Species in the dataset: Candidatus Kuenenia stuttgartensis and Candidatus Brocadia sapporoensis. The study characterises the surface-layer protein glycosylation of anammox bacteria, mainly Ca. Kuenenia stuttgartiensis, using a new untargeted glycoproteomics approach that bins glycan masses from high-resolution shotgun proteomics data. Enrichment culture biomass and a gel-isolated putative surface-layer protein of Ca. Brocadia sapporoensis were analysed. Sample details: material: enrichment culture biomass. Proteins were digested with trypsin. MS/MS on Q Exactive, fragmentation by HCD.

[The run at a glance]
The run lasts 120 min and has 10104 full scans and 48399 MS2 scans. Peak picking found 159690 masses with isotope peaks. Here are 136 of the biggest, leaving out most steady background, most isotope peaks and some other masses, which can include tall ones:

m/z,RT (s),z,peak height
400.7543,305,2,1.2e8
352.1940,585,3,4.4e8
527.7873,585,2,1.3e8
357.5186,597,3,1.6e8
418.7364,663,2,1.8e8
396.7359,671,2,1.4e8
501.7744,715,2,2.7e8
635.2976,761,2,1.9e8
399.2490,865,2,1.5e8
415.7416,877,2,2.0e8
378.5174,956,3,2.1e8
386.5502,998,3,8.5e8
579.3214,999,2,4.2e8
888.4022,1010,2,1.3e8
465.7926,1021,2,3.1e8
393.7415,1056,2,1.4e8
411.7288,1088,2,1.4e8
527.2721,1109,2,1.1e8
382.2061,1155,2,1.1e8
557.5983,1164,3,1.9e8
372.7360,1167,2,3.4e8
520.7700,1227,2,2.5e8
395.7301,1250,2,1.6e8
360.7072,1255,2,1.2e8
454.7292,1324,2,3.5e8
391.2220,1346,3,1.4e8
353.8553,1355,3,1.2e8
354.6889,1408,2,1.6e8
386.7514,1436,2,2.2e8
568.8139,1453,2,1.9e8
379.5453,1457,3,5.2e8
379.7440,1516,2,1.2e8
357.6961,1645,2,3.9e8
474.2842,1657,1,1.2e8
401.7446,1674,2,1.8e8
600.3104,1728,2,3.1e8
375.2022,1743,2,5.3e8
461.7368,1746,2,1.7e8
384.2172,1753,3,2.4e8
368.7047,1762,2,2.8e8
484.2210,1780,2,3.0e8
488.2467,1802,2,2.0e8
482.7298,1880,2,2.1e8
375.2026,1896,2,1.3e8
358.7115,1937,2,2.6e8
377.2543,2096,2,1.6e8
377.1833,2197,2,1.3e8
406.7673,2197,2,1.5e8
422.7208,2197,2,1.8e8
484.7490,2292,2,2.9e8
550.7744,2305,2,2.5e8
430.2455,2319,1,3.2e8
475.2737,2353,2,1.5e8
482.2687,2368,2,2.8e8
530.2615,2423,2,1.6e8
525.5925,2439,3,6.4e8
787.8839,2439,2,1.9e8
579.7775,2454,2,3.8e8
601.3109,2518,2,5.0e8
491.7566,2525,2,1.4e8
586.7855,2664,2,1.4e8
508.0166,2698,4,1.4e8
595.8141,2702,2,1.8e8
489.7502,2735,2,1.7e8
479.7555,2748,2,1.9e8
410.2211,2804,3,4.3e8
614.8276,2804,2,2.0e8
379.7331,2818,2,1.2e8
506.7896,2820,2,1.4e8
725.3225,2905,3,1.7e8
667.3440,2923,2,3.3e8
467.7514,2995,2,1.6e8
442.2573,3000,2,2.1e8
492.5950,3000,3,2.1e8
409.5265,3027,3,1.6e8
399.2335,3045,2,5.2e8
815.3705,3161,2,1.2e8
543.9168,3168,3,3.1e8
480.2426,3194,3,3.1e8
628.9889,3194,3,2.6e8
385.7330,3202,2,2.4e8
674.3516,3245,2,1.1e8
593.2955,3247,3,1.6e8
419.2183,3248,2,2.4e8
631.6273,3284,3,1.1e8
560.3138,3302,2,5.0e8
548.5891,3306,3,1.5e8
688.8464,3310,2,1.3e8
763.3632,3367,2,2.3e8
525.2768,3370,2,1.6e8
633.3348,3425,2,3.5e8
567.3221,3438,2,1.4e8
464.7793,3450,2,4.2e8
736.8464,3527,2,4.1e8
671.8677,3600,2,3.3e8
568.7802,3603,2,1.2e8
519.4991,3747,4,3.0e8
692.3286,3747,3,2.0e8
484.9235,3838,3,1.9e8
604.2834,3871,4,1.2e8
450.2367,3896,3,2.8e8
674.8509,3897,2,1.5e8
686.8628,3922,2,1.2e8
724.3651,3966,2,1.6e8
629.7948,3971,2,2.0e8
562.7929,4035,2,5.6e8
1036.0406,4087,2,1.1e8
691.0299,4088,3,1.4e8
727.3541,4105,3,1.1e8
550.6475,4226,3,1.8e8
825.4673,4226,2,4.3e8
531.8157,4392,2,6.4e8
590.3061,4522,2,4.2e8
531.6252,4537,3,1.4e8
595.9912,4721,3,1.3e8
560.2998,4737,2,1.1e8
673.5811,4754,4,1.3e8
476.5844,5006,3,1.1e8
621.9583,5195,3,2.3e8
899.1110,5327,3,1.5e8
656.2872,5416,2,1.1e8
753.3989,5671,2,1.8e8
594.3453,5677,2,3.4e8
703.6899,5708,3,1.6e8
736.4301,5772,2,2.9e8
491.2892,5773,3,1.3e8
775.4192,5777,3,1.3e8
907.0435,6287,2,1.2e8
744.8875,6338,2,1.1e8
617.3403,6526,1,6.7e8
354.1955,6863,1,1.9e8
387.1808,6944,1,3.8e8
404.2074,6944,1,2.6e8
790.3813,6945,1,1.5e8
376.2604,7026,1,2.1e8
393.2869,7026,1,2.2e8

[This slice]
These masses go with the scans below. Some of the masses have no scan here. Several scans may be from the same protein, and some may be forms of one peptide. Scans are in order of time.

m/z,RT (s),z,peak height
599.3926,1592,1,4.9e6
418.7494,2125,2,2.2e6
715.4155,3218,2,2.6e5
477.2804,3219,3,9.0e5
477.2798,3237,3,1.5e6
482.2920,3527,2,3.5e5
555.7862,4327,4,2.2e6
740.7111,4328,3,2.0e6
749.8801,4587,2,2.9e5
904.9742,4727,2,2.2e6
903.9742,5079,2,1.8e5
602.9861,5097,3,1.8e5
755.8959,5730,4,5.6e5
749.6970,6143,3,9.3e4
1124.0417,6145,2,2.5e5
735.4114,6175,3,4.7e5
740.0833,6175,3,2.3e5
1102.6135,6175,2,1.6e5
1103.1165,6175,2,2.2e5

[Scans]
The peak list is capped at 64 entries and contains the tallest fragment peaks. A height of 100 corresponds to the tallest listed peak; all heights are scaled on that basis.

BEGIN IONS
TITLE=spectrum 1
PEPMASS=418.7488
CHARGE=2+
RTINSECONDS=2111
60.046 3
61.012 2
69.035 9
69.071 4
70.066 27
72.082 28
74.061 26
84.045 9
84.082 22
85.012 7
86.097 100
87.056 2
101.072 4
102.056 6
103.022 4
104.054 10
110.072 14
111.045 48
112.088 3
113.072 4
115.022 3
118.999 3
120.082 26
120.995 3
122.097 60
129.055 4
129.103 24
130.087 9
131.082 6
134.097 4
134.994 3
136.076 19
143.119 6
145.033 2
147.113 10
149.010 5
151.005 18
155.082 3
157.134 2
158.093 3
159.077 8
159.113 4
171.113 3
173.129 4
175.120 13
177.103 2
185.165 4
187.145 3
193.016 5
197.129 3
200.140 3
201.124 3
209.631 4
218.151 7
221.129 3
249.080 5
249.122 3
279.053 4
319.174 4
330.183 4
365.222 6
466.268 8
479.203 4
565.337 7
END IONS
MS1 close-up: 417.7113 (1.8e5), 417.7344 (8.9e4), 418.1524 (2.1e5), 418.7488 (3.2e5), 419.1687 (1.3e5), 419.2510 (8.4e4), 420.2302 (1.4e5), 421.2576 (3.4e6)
Call: TGIVTFAK (confidence 99%)
Peak assignments:
| m/z | ion |
|---|---|
| 147.11 | y1 |
| 218.15 | y2 |
| 365.22 | y3 |
| 466.27 | y4 |
| 565.34 | y5 |
| 159.08 | b2 |
| 129.10 | y1-H2O |
| 130.09 | y1-NH3 |
| 200.14 | y2-H2O |
| 201.12 | y2-NH3 |
| 74.06 | a1 |
| 131.08 | a2 |
| 72.08 | V immonium |
| 84.08 | K-NH3 immonium |
| 86.10 | L/I immonium |
| 120.08 | F immonium |

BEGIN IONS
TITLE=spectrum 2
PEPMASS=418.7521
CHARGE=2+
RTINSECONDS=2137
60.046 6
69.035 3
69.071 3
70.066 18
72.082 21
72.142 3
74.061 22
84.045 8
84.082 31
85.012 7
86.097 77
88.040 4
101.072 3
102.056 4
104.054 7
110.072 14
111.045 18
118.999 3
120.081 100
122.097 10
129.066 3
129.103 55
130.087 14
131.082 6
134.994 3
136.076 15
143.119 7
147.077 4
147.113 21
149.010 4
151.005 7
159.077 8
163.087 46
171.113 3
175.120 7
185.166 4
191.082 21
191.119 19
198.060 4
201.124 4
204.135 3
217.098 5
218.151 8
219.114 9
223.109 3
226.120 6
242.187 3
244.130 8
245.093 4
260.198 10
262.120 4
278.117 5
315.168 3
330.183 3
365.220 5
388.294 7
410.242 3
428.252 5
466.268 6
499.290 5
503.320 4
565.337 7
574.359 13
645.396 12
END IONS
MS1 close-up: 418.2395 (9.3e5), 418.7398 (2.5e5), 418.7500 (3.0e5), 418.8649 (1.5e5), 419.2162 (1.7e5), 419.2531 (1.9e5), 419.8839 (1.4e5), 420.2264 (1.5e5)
Same precursor as scan 1 and at about the same time. Shared peaks include that scan's b2, y1, y2, y3, y4 and y5.
Call: TGIVTFAK (confidence 90%)
Peak assignments:
| m/z | ion |
|---|---|
| 147.11 | y1 |
| 218.15 | y2 |
| 365.22 | y3 |
| 466.27 | y4 |
| 565.34 | y5 |
| 159.08 | b2 |
| 129.10 | y1-H2O |
| 130.09 | y1-NH3 |
| 201.12 | y2-NH3 |
| 74.06 | a1 |
| 131.08 | a2 |
| 72.08 | V immonium |
| 84.08 | K-NH3 immonium |
| 86.10 | L/I immonium |
| 120.08 | F immonium |

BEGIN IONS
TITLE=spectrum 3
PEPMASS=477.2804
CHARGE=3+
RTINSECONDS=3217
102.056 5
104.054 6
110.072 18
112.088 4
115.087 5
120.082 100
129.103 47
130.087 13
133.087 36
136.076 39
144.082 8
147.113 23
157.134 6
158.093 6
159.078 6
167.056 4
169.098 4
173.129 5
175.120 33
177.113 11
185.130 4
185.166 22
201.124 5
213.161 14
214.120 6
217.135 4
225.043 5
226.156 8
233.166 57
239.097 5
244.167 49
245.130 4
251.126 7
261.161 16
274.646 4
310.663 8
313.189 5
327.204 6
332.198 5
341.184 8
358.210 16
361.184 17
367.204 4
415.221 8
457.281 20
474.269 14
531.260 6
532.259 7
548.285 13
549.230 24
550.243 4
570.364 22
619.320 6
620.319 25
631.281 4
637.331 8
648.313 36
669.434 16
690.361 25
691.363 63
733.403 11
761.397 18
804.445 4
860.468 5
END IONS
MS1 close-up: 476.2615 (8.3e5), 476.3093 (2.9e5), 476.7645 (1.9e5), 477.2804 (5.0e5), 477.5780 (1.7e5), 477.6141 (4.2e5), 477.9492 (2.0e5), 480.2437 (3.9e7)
Call: NYRDVIVIVNPK (confidence 99%)
Peak assignments:
| m/z | ion |
|---|---|
| 147.11 | y1 |
| 244.17 | y2 |
| 358.21 | y3 |
| 457.28 | y4 |
| 570.36 | y5 |
| 669.43 | y6 |
| 648.31 | b5 |
| 761.40 | b6 |
| 860.47 | b7 |
| 129.10 | y1-H2O |
| 130.09 | y1-NH3 |
| 226.16 | y2-H2O |
| 341.18 | y3-NH3 |
| 631.28 | b5-NH3 |
| 620.32 | a5 |
| 733.40 | a6 |
| 327.20 | internal IVN |
| 112.09 | R-NH3 immonium |
| 136.08 | Y immonium |
Apparently also in the isolation window: FIAAPFER/2 at m/z 475.76, with y1 175.12, b2 261.16, b3 332.20, y4 548.29, y5 619.32, y6 690.36

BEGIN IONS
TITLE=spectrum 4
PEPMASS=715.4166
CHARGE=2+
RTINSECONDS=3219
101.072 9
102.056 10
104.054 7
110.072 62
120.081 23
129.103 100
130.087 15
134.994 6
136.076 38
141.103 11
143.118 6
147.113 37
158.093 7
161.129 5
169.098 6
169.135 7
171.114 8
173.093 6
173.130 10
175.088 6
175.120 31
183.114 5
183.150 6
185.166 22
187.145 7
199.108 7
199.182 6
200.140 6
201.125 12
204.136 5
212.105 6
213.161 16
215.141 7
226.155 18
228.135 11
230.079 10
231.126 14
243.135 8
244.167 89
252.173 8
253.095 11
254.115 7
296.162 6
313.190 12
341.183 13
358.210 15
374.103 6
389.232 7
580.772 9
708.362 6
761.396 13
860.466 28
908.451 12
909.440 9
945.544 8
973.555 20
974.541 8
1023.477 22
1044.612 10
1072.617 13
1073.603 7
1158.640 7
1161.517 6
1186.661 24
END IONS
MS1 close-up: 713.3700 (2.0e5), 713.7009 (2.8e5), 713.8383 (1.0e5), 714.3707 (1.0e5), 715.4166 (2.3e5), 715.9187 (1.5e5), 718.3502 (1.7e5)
The same neutral mass as scan 3, at another charge and at about the same time. Recurring here: scan 3's b6, b7, y1, y2 and y3.
Call: NYRDVIVIVNPK (confidence 99%)
Peak assignments:
| m/z | ion |
|---|---|
| 147.11 | y1 |
| 244.17 | y2 |
| 358.21 | y3 |
| 761.40 | b6 |
| 860.47 | b7 |
| 973.56 | b8 |
| 1072.62 | b9 |
| 1186.66 | b10 |
| 129.10 | y1-H2O |
| 130.09 | y1-NH3 |
| 226.16 | y2-H2O |
| 341.18 | y3-NH3 |
| 136.08 | Y immonium |

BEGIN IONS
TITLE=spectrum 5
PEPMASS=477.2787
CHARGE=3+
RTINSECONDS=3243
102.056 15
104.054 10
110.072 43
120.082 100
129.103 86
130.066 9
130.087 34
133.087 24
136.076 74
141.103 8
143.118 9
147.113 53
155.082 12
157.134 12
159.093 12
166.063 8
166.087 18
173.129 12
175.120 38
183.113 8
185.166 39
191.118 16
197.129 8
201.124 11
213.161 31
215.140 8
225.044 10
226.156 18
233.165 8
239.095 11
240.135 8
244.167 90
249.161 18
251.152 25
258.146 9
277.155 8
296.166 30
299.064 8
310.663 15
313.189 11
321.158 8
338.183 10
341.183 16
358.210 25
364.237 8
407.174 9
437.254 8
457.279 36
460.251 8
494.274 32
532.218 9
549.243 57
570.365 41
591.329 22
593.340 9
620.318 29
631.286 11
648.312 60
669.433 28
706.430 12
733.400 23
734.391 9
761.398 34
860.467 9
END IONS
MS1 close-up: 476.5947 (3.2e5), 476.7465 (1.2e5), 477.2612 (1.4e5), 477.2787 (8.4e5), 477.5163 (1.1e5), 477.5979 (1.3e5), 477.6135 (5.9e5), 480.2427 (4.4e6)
The same neutral mass as scan 4, in a different charge state and at about the same time. Recurring here: that scan's b6, b7, y1, y2 and y3.
Call: NYRDVIVIVNPK (confidence 99%)
Peak assignments:
| m/z | ion |
|---|---|
| 147.11 | y1 |
| 244.17 | y2 |
| 358.21 | y3 |
| 457.28 | y4 |
| 570.37 | y5 |
| 669.43 | y6 |
| 549.24 | b4 |
| 648.31 | b5 |
| 761.40 | b6 |
| 860.47 | b7 |
| 129.10 | y1-H2O |
| 130.09 | y1-NH3 |
| 226.16 | y2-H2O |
| 341.18 | y3-NH3 |
| 532.22 | b4-NH3 |
| 631.29 | b5-NH3 |
| 620.32 | a5 |
| 733.40 | a6 |
| 136.08 | Y immonium |

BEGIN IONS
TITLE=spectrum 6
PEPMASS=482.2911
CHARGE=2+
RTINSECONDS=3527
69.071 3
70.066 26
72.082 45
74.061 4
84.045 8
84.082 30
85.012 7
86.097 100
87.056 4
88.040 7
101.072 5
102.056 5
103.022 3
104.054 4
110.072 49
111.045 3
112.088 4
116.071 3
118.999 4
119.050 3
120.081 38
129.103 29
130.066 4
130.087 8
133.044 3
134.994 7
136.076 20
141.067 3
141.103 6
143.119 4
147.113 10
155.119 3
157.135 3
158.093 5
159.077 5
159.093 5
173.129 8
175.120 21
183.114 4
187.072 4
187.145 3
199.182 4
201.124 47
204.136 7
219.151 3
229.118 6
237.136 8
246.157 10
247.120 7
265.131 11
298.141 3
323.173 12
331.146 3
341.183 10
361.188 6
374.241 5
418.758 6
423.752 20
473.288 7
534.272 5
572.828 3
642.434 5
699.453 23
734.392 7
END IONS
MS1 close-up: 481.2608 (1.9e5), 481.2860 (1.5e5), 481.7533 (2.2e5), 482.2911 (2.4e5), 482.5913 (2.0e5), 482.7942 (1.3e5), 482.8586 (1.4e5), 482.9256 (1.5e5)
Call: [Formyl]-VHGGLLALR (confidence 30%)
Peak assignments:
| m/z | ion |
|---|---|
| 175.12 | y1 |
| 642.43 | y6 |
| 699.45 | y7 |
| 418.76 | y8(2+) |
| 265.13 | b2 |
| 158.09 | y1-NH3 |
| 247.12 | b2-H2O |
| 237.14 | a2 |
| 473.29 | precursor-H2O(2+) |
| 72.08 | V immonium |
| 86.10 | L/I immonium |
| 110.07 | H immonium |
| 112.09 | R-NH3 immonium |

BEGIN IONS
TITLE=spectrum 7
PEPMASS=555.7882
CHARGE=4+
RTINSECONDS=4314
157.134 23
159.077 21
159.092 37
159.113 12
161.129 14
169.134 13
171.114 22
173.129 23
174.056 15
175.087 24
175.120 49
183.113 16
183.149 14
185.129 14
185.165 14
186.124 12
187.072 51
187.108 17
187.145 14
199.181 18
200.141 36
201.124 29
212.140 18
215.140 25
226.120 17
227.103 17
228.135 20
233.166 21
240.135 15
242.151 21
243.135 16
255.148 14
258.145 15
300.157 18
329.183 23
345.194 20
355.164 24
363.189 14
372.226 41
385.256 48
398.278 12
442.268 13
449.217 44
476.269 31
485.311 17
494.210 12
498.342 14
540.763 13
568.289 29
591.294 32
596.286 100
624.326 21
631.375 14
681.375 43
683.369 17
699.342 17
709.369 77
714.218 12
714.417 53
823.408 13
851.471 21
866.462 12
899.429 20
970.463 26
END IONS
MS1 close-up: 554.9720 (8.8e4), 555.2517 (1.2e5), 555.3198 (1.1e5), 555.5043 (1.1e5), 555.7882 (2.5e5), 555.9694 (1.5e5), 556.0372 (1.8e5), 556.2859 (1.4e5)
Call: RYEFIIGELQAGHNDISEK with an M+1 precursor (confidence 99%)
Peak assignments:
| m/z | ion |
|---|---|
| 363.19 | y3 |
| 476.27 | y4 |
| 591.29 | y5 |
| 899.43 | y8 |
| 970.46 | y9 |
| 699.34 | y13(2+) |
| 449.22 | b3 |
| 596.29 | b4 |
| 709.37 | b5 |
| 258.15 | y2-H2O |
| 540.76 | y10-H2O(2+) |
| 568.29 | a4 |
| 681.38 | a5 |
| 300.16 | internal IGE |

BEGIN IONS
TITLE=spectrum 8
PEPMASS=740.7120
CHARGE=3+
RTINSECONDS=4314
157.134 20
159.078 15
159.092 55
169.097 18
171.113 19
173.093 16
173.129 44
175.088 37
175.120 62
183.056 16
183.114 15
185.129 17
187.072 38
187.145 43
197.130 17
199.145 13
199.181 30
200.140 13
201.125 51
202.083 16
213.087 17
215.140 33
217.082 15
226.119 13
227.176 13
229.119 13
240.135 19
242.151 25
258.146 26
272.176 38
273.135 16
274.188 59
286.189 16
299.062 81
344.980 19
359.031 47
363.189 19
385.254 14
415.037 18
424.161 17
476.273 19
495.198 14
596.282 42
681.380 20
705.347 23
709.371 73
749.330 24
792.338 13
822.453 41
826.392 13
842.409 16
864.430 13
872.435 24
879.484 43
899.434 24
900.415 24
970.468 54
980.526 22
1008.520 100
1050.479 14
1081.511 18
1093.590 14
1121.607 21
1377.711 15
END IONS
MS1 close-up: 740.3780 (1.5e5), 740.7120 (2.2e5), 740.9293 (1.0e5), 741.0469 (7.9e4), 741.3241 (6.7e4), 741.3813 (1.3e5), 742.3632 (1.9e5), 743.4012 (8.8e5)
Call: RYEFIIGELQAGHNDISEK with an M+1 precursor (confidence 99%)
Peak assignments:
| m/z | ion |
|---|---|
| 363.19 | y3 |
| 476.27 | y4 |
| 705.35 | y6 |
| 842.41 | y7 |
| 899.43 | y8 |
| 970.47 | y9 |
| 596.28 | b4 |
| 709.37 | b5 |
| 822.45 | b6 |
| 879.48 | b7 |
| 1008.52 | b8 |
| 1121.61 | b9 |
| 1377.71 | b12 |
| 872.44 | b15(2+) |
| 258.15 | y2-H2O |
| 173.09 | y3-H2O(2+) |
| 1081.51 | y10-NH3 |
| 681.38 | a5 |
| 980.53 | a8 |
| 424.16 | internal GHND |

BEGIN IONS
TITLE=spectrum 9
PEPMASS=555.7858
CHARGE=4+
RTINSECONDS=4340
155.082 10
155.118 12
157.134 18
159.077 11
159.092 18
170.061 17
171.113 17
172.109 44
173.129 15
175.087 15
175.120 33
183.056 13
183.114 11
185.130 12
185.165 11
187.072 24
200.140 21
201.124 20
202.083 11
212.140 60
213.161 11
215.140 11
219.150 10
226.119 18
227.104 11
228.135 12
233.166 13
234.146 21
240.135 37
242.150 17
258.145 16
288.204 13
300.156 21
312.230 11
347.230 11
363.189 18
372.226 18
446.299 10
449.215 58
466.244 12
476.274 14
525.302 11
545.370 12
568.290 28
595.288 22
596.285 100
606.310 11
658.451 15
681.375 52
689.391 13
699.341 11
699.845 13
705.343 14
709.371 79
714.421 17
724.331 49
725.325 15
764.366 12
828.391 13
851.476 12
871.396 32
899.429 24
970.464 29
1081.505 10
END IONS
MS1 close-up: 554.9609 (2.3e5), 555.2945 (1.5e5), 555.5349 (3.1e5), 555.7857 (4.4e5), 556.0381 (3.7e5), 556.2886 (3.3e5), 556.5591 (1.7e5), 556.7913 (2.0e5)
Call: RYEFIIGELQAGHNDISEK with an M+1 precursor (confidence 99%)
Peak assignments:
| m/z | ion |
|---|---|
| 363.19 | y3 |
| 476.27 | y4 |
| 705.34 | y6 |
| 899.43 | y8 |
| 970.46 | y9 |
| 606.31 | y11(2+) |
| 699.34 | y13(2+) |
| 449.22 | b3 |
| 596.29 | b4 |
| 709.37 | b5 |
| 258.15 | y2-H2O |
| 1081.51 | y10-NH3 |
| 568.29 | a4 |
| 681.38 | a5 |
| 300.16 | internal IGE |
| 699.85 | y13(2+) M+1 |

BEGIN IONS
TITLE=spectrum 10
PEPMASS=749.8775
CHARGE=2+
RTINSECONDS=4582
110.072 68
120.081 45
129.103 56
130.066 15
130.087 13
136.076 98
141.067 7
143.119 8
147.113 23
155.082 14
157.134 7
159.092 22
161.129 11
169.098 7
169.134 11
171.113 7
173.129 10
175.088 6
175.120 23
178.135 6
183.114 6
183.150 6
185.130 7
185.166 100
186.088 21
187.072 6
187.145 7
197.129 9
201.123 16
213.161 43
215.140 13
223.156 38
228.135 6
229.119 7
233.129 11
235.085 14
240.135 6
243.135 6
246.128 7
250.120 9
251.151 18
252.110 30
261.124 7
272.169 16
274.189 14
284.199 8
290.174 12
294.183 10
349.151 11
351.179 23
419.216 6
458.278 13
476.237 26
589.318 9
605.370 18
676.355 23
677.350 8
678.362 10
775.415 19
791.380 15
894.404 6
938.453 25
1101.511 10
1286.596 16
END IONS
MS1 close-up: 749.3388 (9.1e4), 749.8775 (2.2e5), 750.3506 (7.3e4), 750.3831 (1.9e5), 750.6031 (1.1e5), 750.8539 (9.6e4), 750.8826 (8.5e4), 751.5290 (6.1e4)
Call: VIANYFDSLGEE[Methyl]K (confidence 85%)
Peak assignments:
| m/z | ion |
|---|---|
| 147.11 | y1 |
| 290.17 | y2 |
| 419.22 | y3 |
| 476.24 | y4 |
| 589.32 | y5 |
| 676.36 | y6 |
| 791.38 | y7 |
| 938.45 | y8 |
| 1101.51 | y9 |
| 1286.60 | y11 |
| 213.16 | b2 |
| 284.20 | b3 |
| 129.10 | y1-H2O |
| 130.09 | y1-NH3 |
| 185.17 | a2 |
| 143.12 | internal LG-CO |
| 157.13 | internal IA-CO |
| 171.11 | internal LG |
| 173.13 | internal SL-CO |
| 183.11 | internal SL-H2O |
| 185.13 | internal IA |
| 186.09 | internal AN |
| 187.07 | internal GE |
| 201.12 | internal SL |
| 349.15 | internal ANY |
| 120.08 | F immonium |
| 136.08 | Y immonium |

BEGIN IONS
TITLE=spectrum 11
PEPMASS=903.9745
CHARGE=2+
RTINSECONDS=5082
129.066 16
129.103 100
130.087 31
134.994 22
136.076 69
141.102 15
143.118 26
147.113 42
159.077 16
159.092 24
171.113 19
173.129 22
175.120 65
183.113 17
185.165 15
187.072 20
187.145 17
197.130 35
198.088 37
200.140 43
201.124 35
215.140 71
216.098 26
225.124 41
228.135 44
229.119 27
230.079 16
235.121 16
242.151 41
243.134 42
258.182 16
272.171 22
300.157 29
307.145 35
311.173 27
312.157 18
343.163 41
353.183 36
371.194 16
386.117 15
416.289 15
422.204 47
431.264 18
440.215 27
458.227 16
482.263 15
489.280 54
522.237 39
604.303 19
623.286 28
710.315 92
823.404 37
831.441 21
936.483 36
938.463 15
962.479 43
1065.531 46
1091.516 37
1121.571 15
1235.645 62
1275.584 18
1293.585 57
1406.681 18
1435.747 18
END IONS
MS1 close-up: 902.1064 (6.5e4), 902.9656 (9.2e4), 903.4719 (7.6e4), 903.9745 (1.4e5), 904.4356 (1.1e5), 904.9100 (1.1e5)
Call: ELQSLGIEIISTGGTC[Carbamidomethyl]K with an M+1 precursor (confidence 99%)
Peak assignments:
| m/z | ion |
|---|---|
| 147.11 | y1 |
| 307.15 | y2 |
| 522.24 | y5 |
| 623.29 | y6 |
| 710.32 | y7 |
| 823.40 | y8 |
| 936.48 | y9 |
| 1065.53 | y10 |
| 1235.65 | y12 |
| 1435.75 | y14 |
| 243.13 | b2 |
| 371.19 | b3 |
| 458.23 | b4 |
| 129.10 | y1-H2O |
| 130.09 | y1-NH3 |
| 225.12 | b2-H2O |
| 353.18 | b3-H2O |
| 440.22 | b4-H2O |
| 215.14 | a2 |
| 198.09 | internal TGG-H2O |
| 216.10 | internal TGG |
| 300.16 | internal GIE |

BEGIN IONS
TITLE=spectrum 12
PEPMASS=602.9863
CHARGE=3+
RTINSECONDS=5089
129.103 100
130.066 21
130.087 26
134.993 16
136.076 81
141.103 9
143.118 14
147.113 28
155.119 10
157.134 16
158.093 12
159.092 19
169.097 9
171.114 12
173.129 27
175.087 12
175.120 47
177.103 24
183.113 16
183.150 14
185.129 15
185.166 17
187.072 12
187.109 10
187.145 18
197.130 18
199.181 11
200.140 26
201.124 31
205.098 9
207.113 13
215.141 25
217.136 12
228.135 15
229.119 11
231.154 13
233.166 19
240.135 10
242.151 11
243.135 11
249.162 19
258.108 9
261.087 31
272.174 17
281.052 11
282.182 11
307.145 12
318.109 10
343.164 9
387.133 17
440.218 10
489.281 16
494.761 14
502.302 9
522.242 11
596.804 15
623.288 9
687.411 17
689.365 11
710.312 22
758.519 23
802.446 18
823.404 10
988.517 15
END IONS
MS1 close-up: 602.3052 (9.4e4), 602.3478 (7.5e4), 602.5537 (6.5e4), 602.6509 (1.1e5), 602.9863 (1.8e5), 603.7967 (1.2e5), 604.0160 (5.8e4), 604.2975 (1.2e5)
Call: ELQSLGIEIISTGGTC[Carbamidomethyl]K with an M+1 precursor (confidence 90%)
Peak assignments:
| m/z | ion |
|---|---|
| 147.11 | y1 |
| 307.15 | y2 |
| 522.24 | y5 |
| 623.29 | y6 |
| 710.31 | y7 |
| 823.40 | y8 |
| 243.14 | b2 |
| 129.10 | y1-H2O |
| 130.09 | y1-NH3 |
| 440.22 | b4-H2O |
| 215.14 | a2 |

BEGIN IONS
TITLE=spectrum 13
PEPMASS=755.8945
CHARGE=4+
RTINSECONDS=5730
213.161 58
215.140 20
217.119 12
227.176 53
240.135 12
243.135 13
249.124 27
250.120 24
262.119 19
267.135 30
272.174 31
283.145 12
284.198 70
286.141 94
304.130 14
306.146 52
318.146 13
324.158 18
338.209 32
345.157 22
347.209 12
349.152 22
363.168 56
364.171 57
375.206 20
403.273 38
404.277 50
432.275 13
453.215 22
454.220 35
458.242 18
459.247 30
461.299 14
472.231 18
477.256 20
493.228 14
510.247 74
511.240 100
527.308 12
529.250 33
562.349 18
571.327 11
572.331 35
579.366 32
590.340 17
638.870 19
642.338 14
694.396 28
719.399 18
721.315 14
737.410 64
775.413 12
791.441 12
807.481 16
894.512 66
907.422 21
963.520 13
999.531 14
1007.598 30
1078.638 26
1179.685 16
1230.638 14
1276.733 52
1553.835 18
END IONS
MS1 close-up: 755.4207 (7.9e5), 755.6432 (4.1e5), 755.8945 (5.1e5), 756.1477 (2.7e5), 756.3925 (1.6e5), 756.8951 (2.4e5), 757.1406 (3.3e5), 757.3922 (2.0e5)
Call: VIANYFDSLGEEKGGYPTALSLDYIKR with an M+1 precursor (confidence 85%)
Peak assignments:
| m/z | ion |
|---|---|
| 579.37 | y4 |
| 694.40 | y5 |
| 807.48 | y6 |
| 894.51 | y7 |
| 1007.60 | y8 |
| 1078.64 | y9 |
| 1179.69 | y10 |
| 590.34 | y10(2+) |
| 1276.73 | y11 |
| 638.87 | y11(2+) |
| 1553.84 | y14 |
| 213.16 | b2 |
| 284.20 | b3 |
| 562.35 | y4-NH3 |
| 318.15 | internal GYP |
| 349.15 | internal ANY |

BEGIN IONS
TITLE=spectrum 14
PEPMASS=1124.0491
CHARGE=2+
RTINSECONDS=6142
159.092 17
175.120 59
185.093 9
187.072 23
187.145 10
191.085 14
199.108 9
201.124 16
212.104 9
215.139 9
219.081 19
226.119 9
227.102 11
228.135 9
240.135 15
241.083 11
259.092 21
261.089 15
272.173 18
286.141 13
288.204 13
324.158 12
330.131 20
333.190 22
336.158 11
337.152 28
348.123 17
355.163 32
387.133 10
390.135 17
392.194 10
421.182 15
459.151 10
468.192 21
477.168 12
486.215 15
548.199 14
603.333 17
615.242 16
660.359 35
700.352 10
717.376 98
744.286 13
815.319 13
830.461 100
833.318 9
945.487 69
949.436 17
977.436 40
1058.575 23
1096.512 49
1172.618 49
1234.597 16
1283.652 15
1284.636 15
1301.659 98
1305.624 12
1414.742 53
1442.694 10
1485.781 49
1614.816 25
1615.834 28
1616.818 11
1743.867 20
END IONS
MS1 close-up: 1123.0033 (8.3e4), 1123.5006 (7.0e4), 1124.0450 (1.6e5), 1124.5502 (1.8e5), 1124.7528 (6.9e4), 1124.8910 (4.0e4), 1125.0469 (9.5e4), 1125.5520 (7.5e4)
Call: EGVSMEEAIENIDIGGPSMIR (confidence 90%)
Peak assignments:
| m/z | ion |
|---|---|
| 175.12 | y1 |
| 288.20 | y2 |
| 603.33 | y5 |
| 660.36 | y6 |
| 717.38 | y7 |
| 830.46 | y8 |
| 945.49 | y9 |
| 1058.58 | y10 |
| 1172.62 | y11 |
| 1301.66 | y12 |
| 1414.74 | y13 |
| 1485.78 | y14 |
| 1614.82 | y15 |
| 1743.87 | y16 |
| 187.07 | b2 |
| 286.14 | b3 |
| 700.35 | y7-NH3 |
| 1283.65 | y12-H2O |
| 1284.64 | y12-NH3 |
| 355.16 | b4-H2O |
| 615.24 | b6-H2O |
| 744.29 | b7-H2O |
| 185.09 | internal PS |
| 191.09 | internal SM-CO |
| 212.10 | internal GGP |
| 219.08 | internal SM |
| 228.14 | internal NI |
| 241.08 | internal EE-H2O |
| 259.09 | internal EE |
| 330.13 | internal EEA |
| 348.12 | internal SME |
| 390.14 | internal MEE |
| 477.17 | internal SMEE |

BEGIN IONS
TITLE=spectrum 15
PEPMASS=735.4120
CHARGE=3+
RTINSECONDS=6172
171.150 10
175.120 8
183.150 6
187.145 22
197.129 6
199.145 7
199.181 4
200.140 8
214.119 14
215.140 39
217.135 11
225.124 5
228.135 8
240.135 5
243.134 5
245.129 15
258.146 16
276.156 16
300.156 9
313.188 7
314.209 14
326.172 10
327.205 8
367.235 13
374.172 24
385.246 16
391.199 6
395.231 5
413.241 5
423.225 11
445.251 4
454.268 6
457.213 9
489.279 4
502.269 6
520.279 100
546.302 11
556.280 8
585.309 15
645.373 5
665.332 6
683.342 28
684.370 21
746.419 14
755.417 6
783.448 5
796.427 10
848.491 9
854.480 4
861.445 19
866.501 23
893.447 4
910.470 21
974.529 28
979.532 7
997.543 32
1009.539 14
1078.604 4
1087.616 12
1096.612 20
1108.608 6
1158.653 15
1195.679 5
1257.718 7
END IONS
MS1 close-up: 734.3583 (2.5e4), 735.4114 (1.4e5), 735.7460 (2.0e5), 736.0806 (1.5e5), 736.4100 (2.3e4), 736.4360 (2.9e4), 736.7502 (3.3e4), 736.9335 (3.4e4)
Call: ELGIKPIDMVVVNLYPFEK (confidence 99%)
Peak assignments:
| m/z | ion |
|---|---|
| 276.16 | y2 |
| 423.23 | y3 |
| 520.28 | y4 |
| 683.34 | y5 |
| 796.43 | y6 |
| 910.47 | y7 |
| 1009.54 | y8 |
| 1108.61 | y9 |
| 243.13 | b2 |
| 300.16 | b3 |
| 413.24 | b4 |
| 866.50 | b8 |
| 997.54 | b9 |
| 1096.61 | b10 |
| 1195.68 | b11 |
| 258.15 | y2-H2O |
| 502.27 | y4-H2O |
| 665.33 | y5-H2O |
| 893.45 | y7-NH3 |
| 225.12 | b2-H2O |
| 395.23 | b4-H2O |
| 367.24 | b7-H2O(2+) |
| 848.49 | b8-H2O |
| 979.53 | b9-H2O |
| 1078.60 | b10-H2O |
| 215.14 | a2 |
| 385.25 | a4 |
| 171.15 | internal VV-CO |
| 199.15 | internal VV |
| 200.14 | internal NL-CO |
| 214.12 | internal VN |
| 217.14 | internal PF-CO |
| 228.14 | internal NL |
| 245.13 | internal PF |
| 313.19 | internal VVN |
| 326.17 | internal PID |
| 327.21 | internal VNL |
| 374.17 | internal PFE |
| 391.20 | internal NLY |
| 454.27 | internal KPID |
| 457.21 | internal PIDM |
| 556.28 | internal PIDMV |

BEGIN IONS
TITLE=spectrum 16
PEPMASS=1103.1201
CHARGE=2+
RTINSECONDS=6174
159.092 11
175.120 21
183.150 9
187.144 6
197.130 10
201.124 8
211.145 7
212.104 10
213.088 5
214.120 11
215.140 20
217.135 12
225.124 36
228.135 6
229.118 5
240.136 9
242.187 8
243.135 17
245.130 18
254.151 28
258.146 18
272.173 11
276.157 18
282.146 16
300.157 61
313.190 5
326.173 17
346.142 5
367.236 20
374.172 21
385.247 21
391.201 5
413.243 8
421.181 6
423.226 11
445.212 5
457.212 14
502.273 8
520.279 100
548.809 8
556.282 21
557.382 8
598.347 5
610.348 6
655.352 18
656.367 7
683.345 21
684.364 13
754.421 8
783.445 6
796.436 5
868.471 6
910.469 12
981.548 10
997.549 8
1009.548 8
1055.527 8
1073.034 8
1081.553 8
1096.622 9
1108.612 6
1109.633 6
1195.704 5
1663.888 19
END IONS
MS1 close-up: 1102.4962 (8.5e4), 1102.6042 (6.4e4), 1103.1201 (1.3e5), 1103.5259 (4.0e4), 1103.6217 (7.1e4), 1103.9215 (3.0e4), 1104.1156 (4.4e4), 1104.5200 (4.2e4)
Call: ELGIKPIDMVVVNLYPFEK with an M+1 precursor (confidence 90%)
Peak assignments:
| m/z | ion |
|---|---|
| 276.16 | y2 |
| 423.23 | y3 |
| 520.28 | y4 |
| 683.35 | y5 |
| 796.44 | y6 |
| 910.47 | y7 |
| 1009.55 | y8 |
| 1108.61 | y9 |
| 1663.89 | y14 |
| 981.55 | y17(2+) |
| 243.14 | b2 |
| 300.16 | b3 |
| 413.24 | b4 |
| 997.55 | b9 |
| 1096.62 | b10 |
| 548.81 | b10(2+) |
| 598.35 | b11(2+) |
| 258.15 | y2-H2O |
| 502.27 | y4-H2O |
| 225.12 | b2-H2O |
| 282.15 | b3-H2O |
| 215.14 | a2 |
| 385.25 | a4 |
| 183.15 | internal PI-CO |
| 201.12 | internal ID-CO |
| 211.15 | internal PI |
| 214.12 | internal VN |
| 217.14 | internal PF-CO |
| 228.14 | internal NL |
| 229.12 | internal ID |
| 242.19 | internal IK |
| 245.13 | internal PF |
| 313.19 | internal VVN |
| 326.17 | internal PID |
| 374.17 | internal PFE |
| 391.20 | internal NLY |
| 445.21 | internal DMVV |
| 457.21 | internal PIDM |
| 556.28 | internal PIDMV |
| 655.35 | internal PIDMVV |

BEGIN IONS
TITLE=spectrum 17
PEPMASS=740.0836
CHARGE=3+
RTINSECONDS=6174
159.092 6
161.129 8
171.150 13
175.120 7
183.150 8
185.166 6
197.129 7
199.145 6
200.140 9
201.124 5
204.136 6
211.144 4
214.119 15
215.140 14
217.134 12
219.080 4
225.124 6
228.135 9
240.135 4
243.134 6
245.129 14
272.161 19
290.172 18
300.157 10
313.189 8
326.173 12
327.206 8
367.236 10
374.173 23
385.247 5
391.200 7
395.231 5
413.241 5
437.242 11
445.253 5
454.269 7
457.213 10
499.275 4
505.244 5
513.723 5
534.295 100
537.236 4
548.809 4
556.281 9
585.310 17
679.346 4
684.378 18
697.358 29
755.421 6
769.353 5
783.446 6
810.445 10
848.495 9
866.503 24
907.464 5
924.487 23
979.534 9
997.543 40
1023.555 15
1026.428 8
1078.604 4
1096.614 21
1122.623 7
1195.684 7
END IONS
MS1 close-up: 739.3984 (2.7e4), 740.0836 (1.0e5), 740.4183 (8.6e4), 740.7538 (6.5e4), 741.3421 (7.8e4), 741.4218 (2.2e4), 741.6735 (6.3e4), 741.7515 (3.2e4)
Against scan 15, this peptide measures about 14.01 Da heavier. The peaks in common include scan 15's b2, b3, b4, b8, b9, b10 and b11. Moved by the same mass: that scan's y2 to 290.17, y3 to 437.24, y4 to 534.30, y5 to 697.36, y6 to 810.45.
Call: ELGIKPIDMVVVNLYPFE[Methyl]K (confidence 55%) / ELGIKPIDMVVVNLYPFEK[Methyl] (confidence 30%)
The doubt is over which residue is modified.
Peak assignments for the first candidate:
| m/z | ion |
|---|---|
| 290.17 | y2 |
| 437.24 | y3 |
| 534.30 | y4 |
| 697.36 | y5 |
| 810.45 | y6 |
| 924.49 | y7 |
| 1023.56 | y8 |
| 1122.62 | y9 |
| 243.13 | b2 |
| 300.16 | b3 |
| 413.24 | b4 |
| 866.50 | b8 |
| 997.54 | b9 |
| 499.28 | b9(2+) |
| 1096.61 | b10 |
| 548.81 | b10(2+) |
| 1195.68 | b11 |
| 679.35 | y5-H2O |
| 907.46 | y7-NH3 |
| 225.12 | b2-H2O |
| 395.23 | b4-H2O |
| 367.24 | b7-H2O(2+) |
| 848.50 | b8-H2O |
| 979.53 | b9-H2O |
| 1078.60 | b10-H2O |
| 215.14 | a2 |
| 272.16 | a3 |
| 385.25 | a4 |
| 171.15 | internal VV-CO |
| 183.15 | internal PI-CO |
| 199.15 | internal VV |
| 200.14 | internal NL-CO |
| 211.14 | internal PI |
| 214.12 | internal VN |
| 217.13 | internal PF-CO |
| 228.14 | internal NL |
| 245.13 | internal PF |
| 313.19 | internal VVN |
| 326.17 | internal PID |
| 327.21 | internal VNL |
| 391.20 | internal NLY |
| 454.27 | internal KPID |
| 457.21 | internal PIDM |
| 556.28 | internal PIDMV |

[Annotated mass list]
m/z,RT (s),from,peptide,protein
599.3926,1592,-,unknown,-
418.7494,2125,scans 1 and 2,TGIVTFAK,purH
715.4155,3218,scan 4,NYRDVIVIVNPK,purH
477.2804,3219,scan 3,NYRDVIVIVNPK,purH
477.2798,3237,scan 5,NYRDVIVIVNPK,purH
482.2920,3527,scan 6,[Formyl]-VHGGLLALR (only a guess),"purH, if the peptide is right"
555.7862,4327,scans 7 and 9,RYEFIIGELQAGHNDISEK with an M+1 precursor,purH
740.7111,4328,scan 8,RYEFIIGELQAGHNDISEK with an M+1 precursor,purH
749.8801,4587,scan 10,VIANYFDSLGEE[Methyl]K,purH
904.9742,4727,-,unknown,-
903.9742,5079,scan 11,ELQSLGIEIISTGGTC[Carbamidomethyl]K with an M+1 precursor,purH
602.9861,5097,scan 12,ELQSLGIEIISTGGTC[Carbamidomethyl]K with an M+1 precursor,purH
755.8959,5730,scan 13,VIANYFDSLGEEKGGYPTALSLDYIKR with an M+1 precursor,purH
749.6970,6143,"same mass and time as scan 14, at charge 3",EGVSMEEAIENIDIGGPSMIR,purH
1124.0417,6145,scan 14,EGVSMEEAIENIDIGGPSMIR,purH
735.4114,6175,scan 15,ELGIKPIDMVVVNLYPFEK,purH
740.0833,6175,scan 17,ELGIKPIDMVVVNLYPFE[Methyl]K (site uncertain),purH
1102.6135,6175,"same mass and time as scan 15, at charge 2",ELGIKPIDMVVVNLYPFEK,purH
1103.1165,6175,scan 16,ELGIKPIDMVVVNLYPFEK with an M+1 precursor,purH

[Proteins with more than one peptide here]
- Scans 1, 2, 3, 4, 5, 7, 8, 9, 10, 11, 12, 13, 14, 15, 16 and 17: 8 peptides of Bifunctional purine biosynthesis protein PurH (purH, Q1Q2A3, Kuenenia stuttgartiensis). These scans cover residues 15-39, 91-109, 114-134, 139-169 and 188-214 of its 525 residues. Scan 6 may belong here too.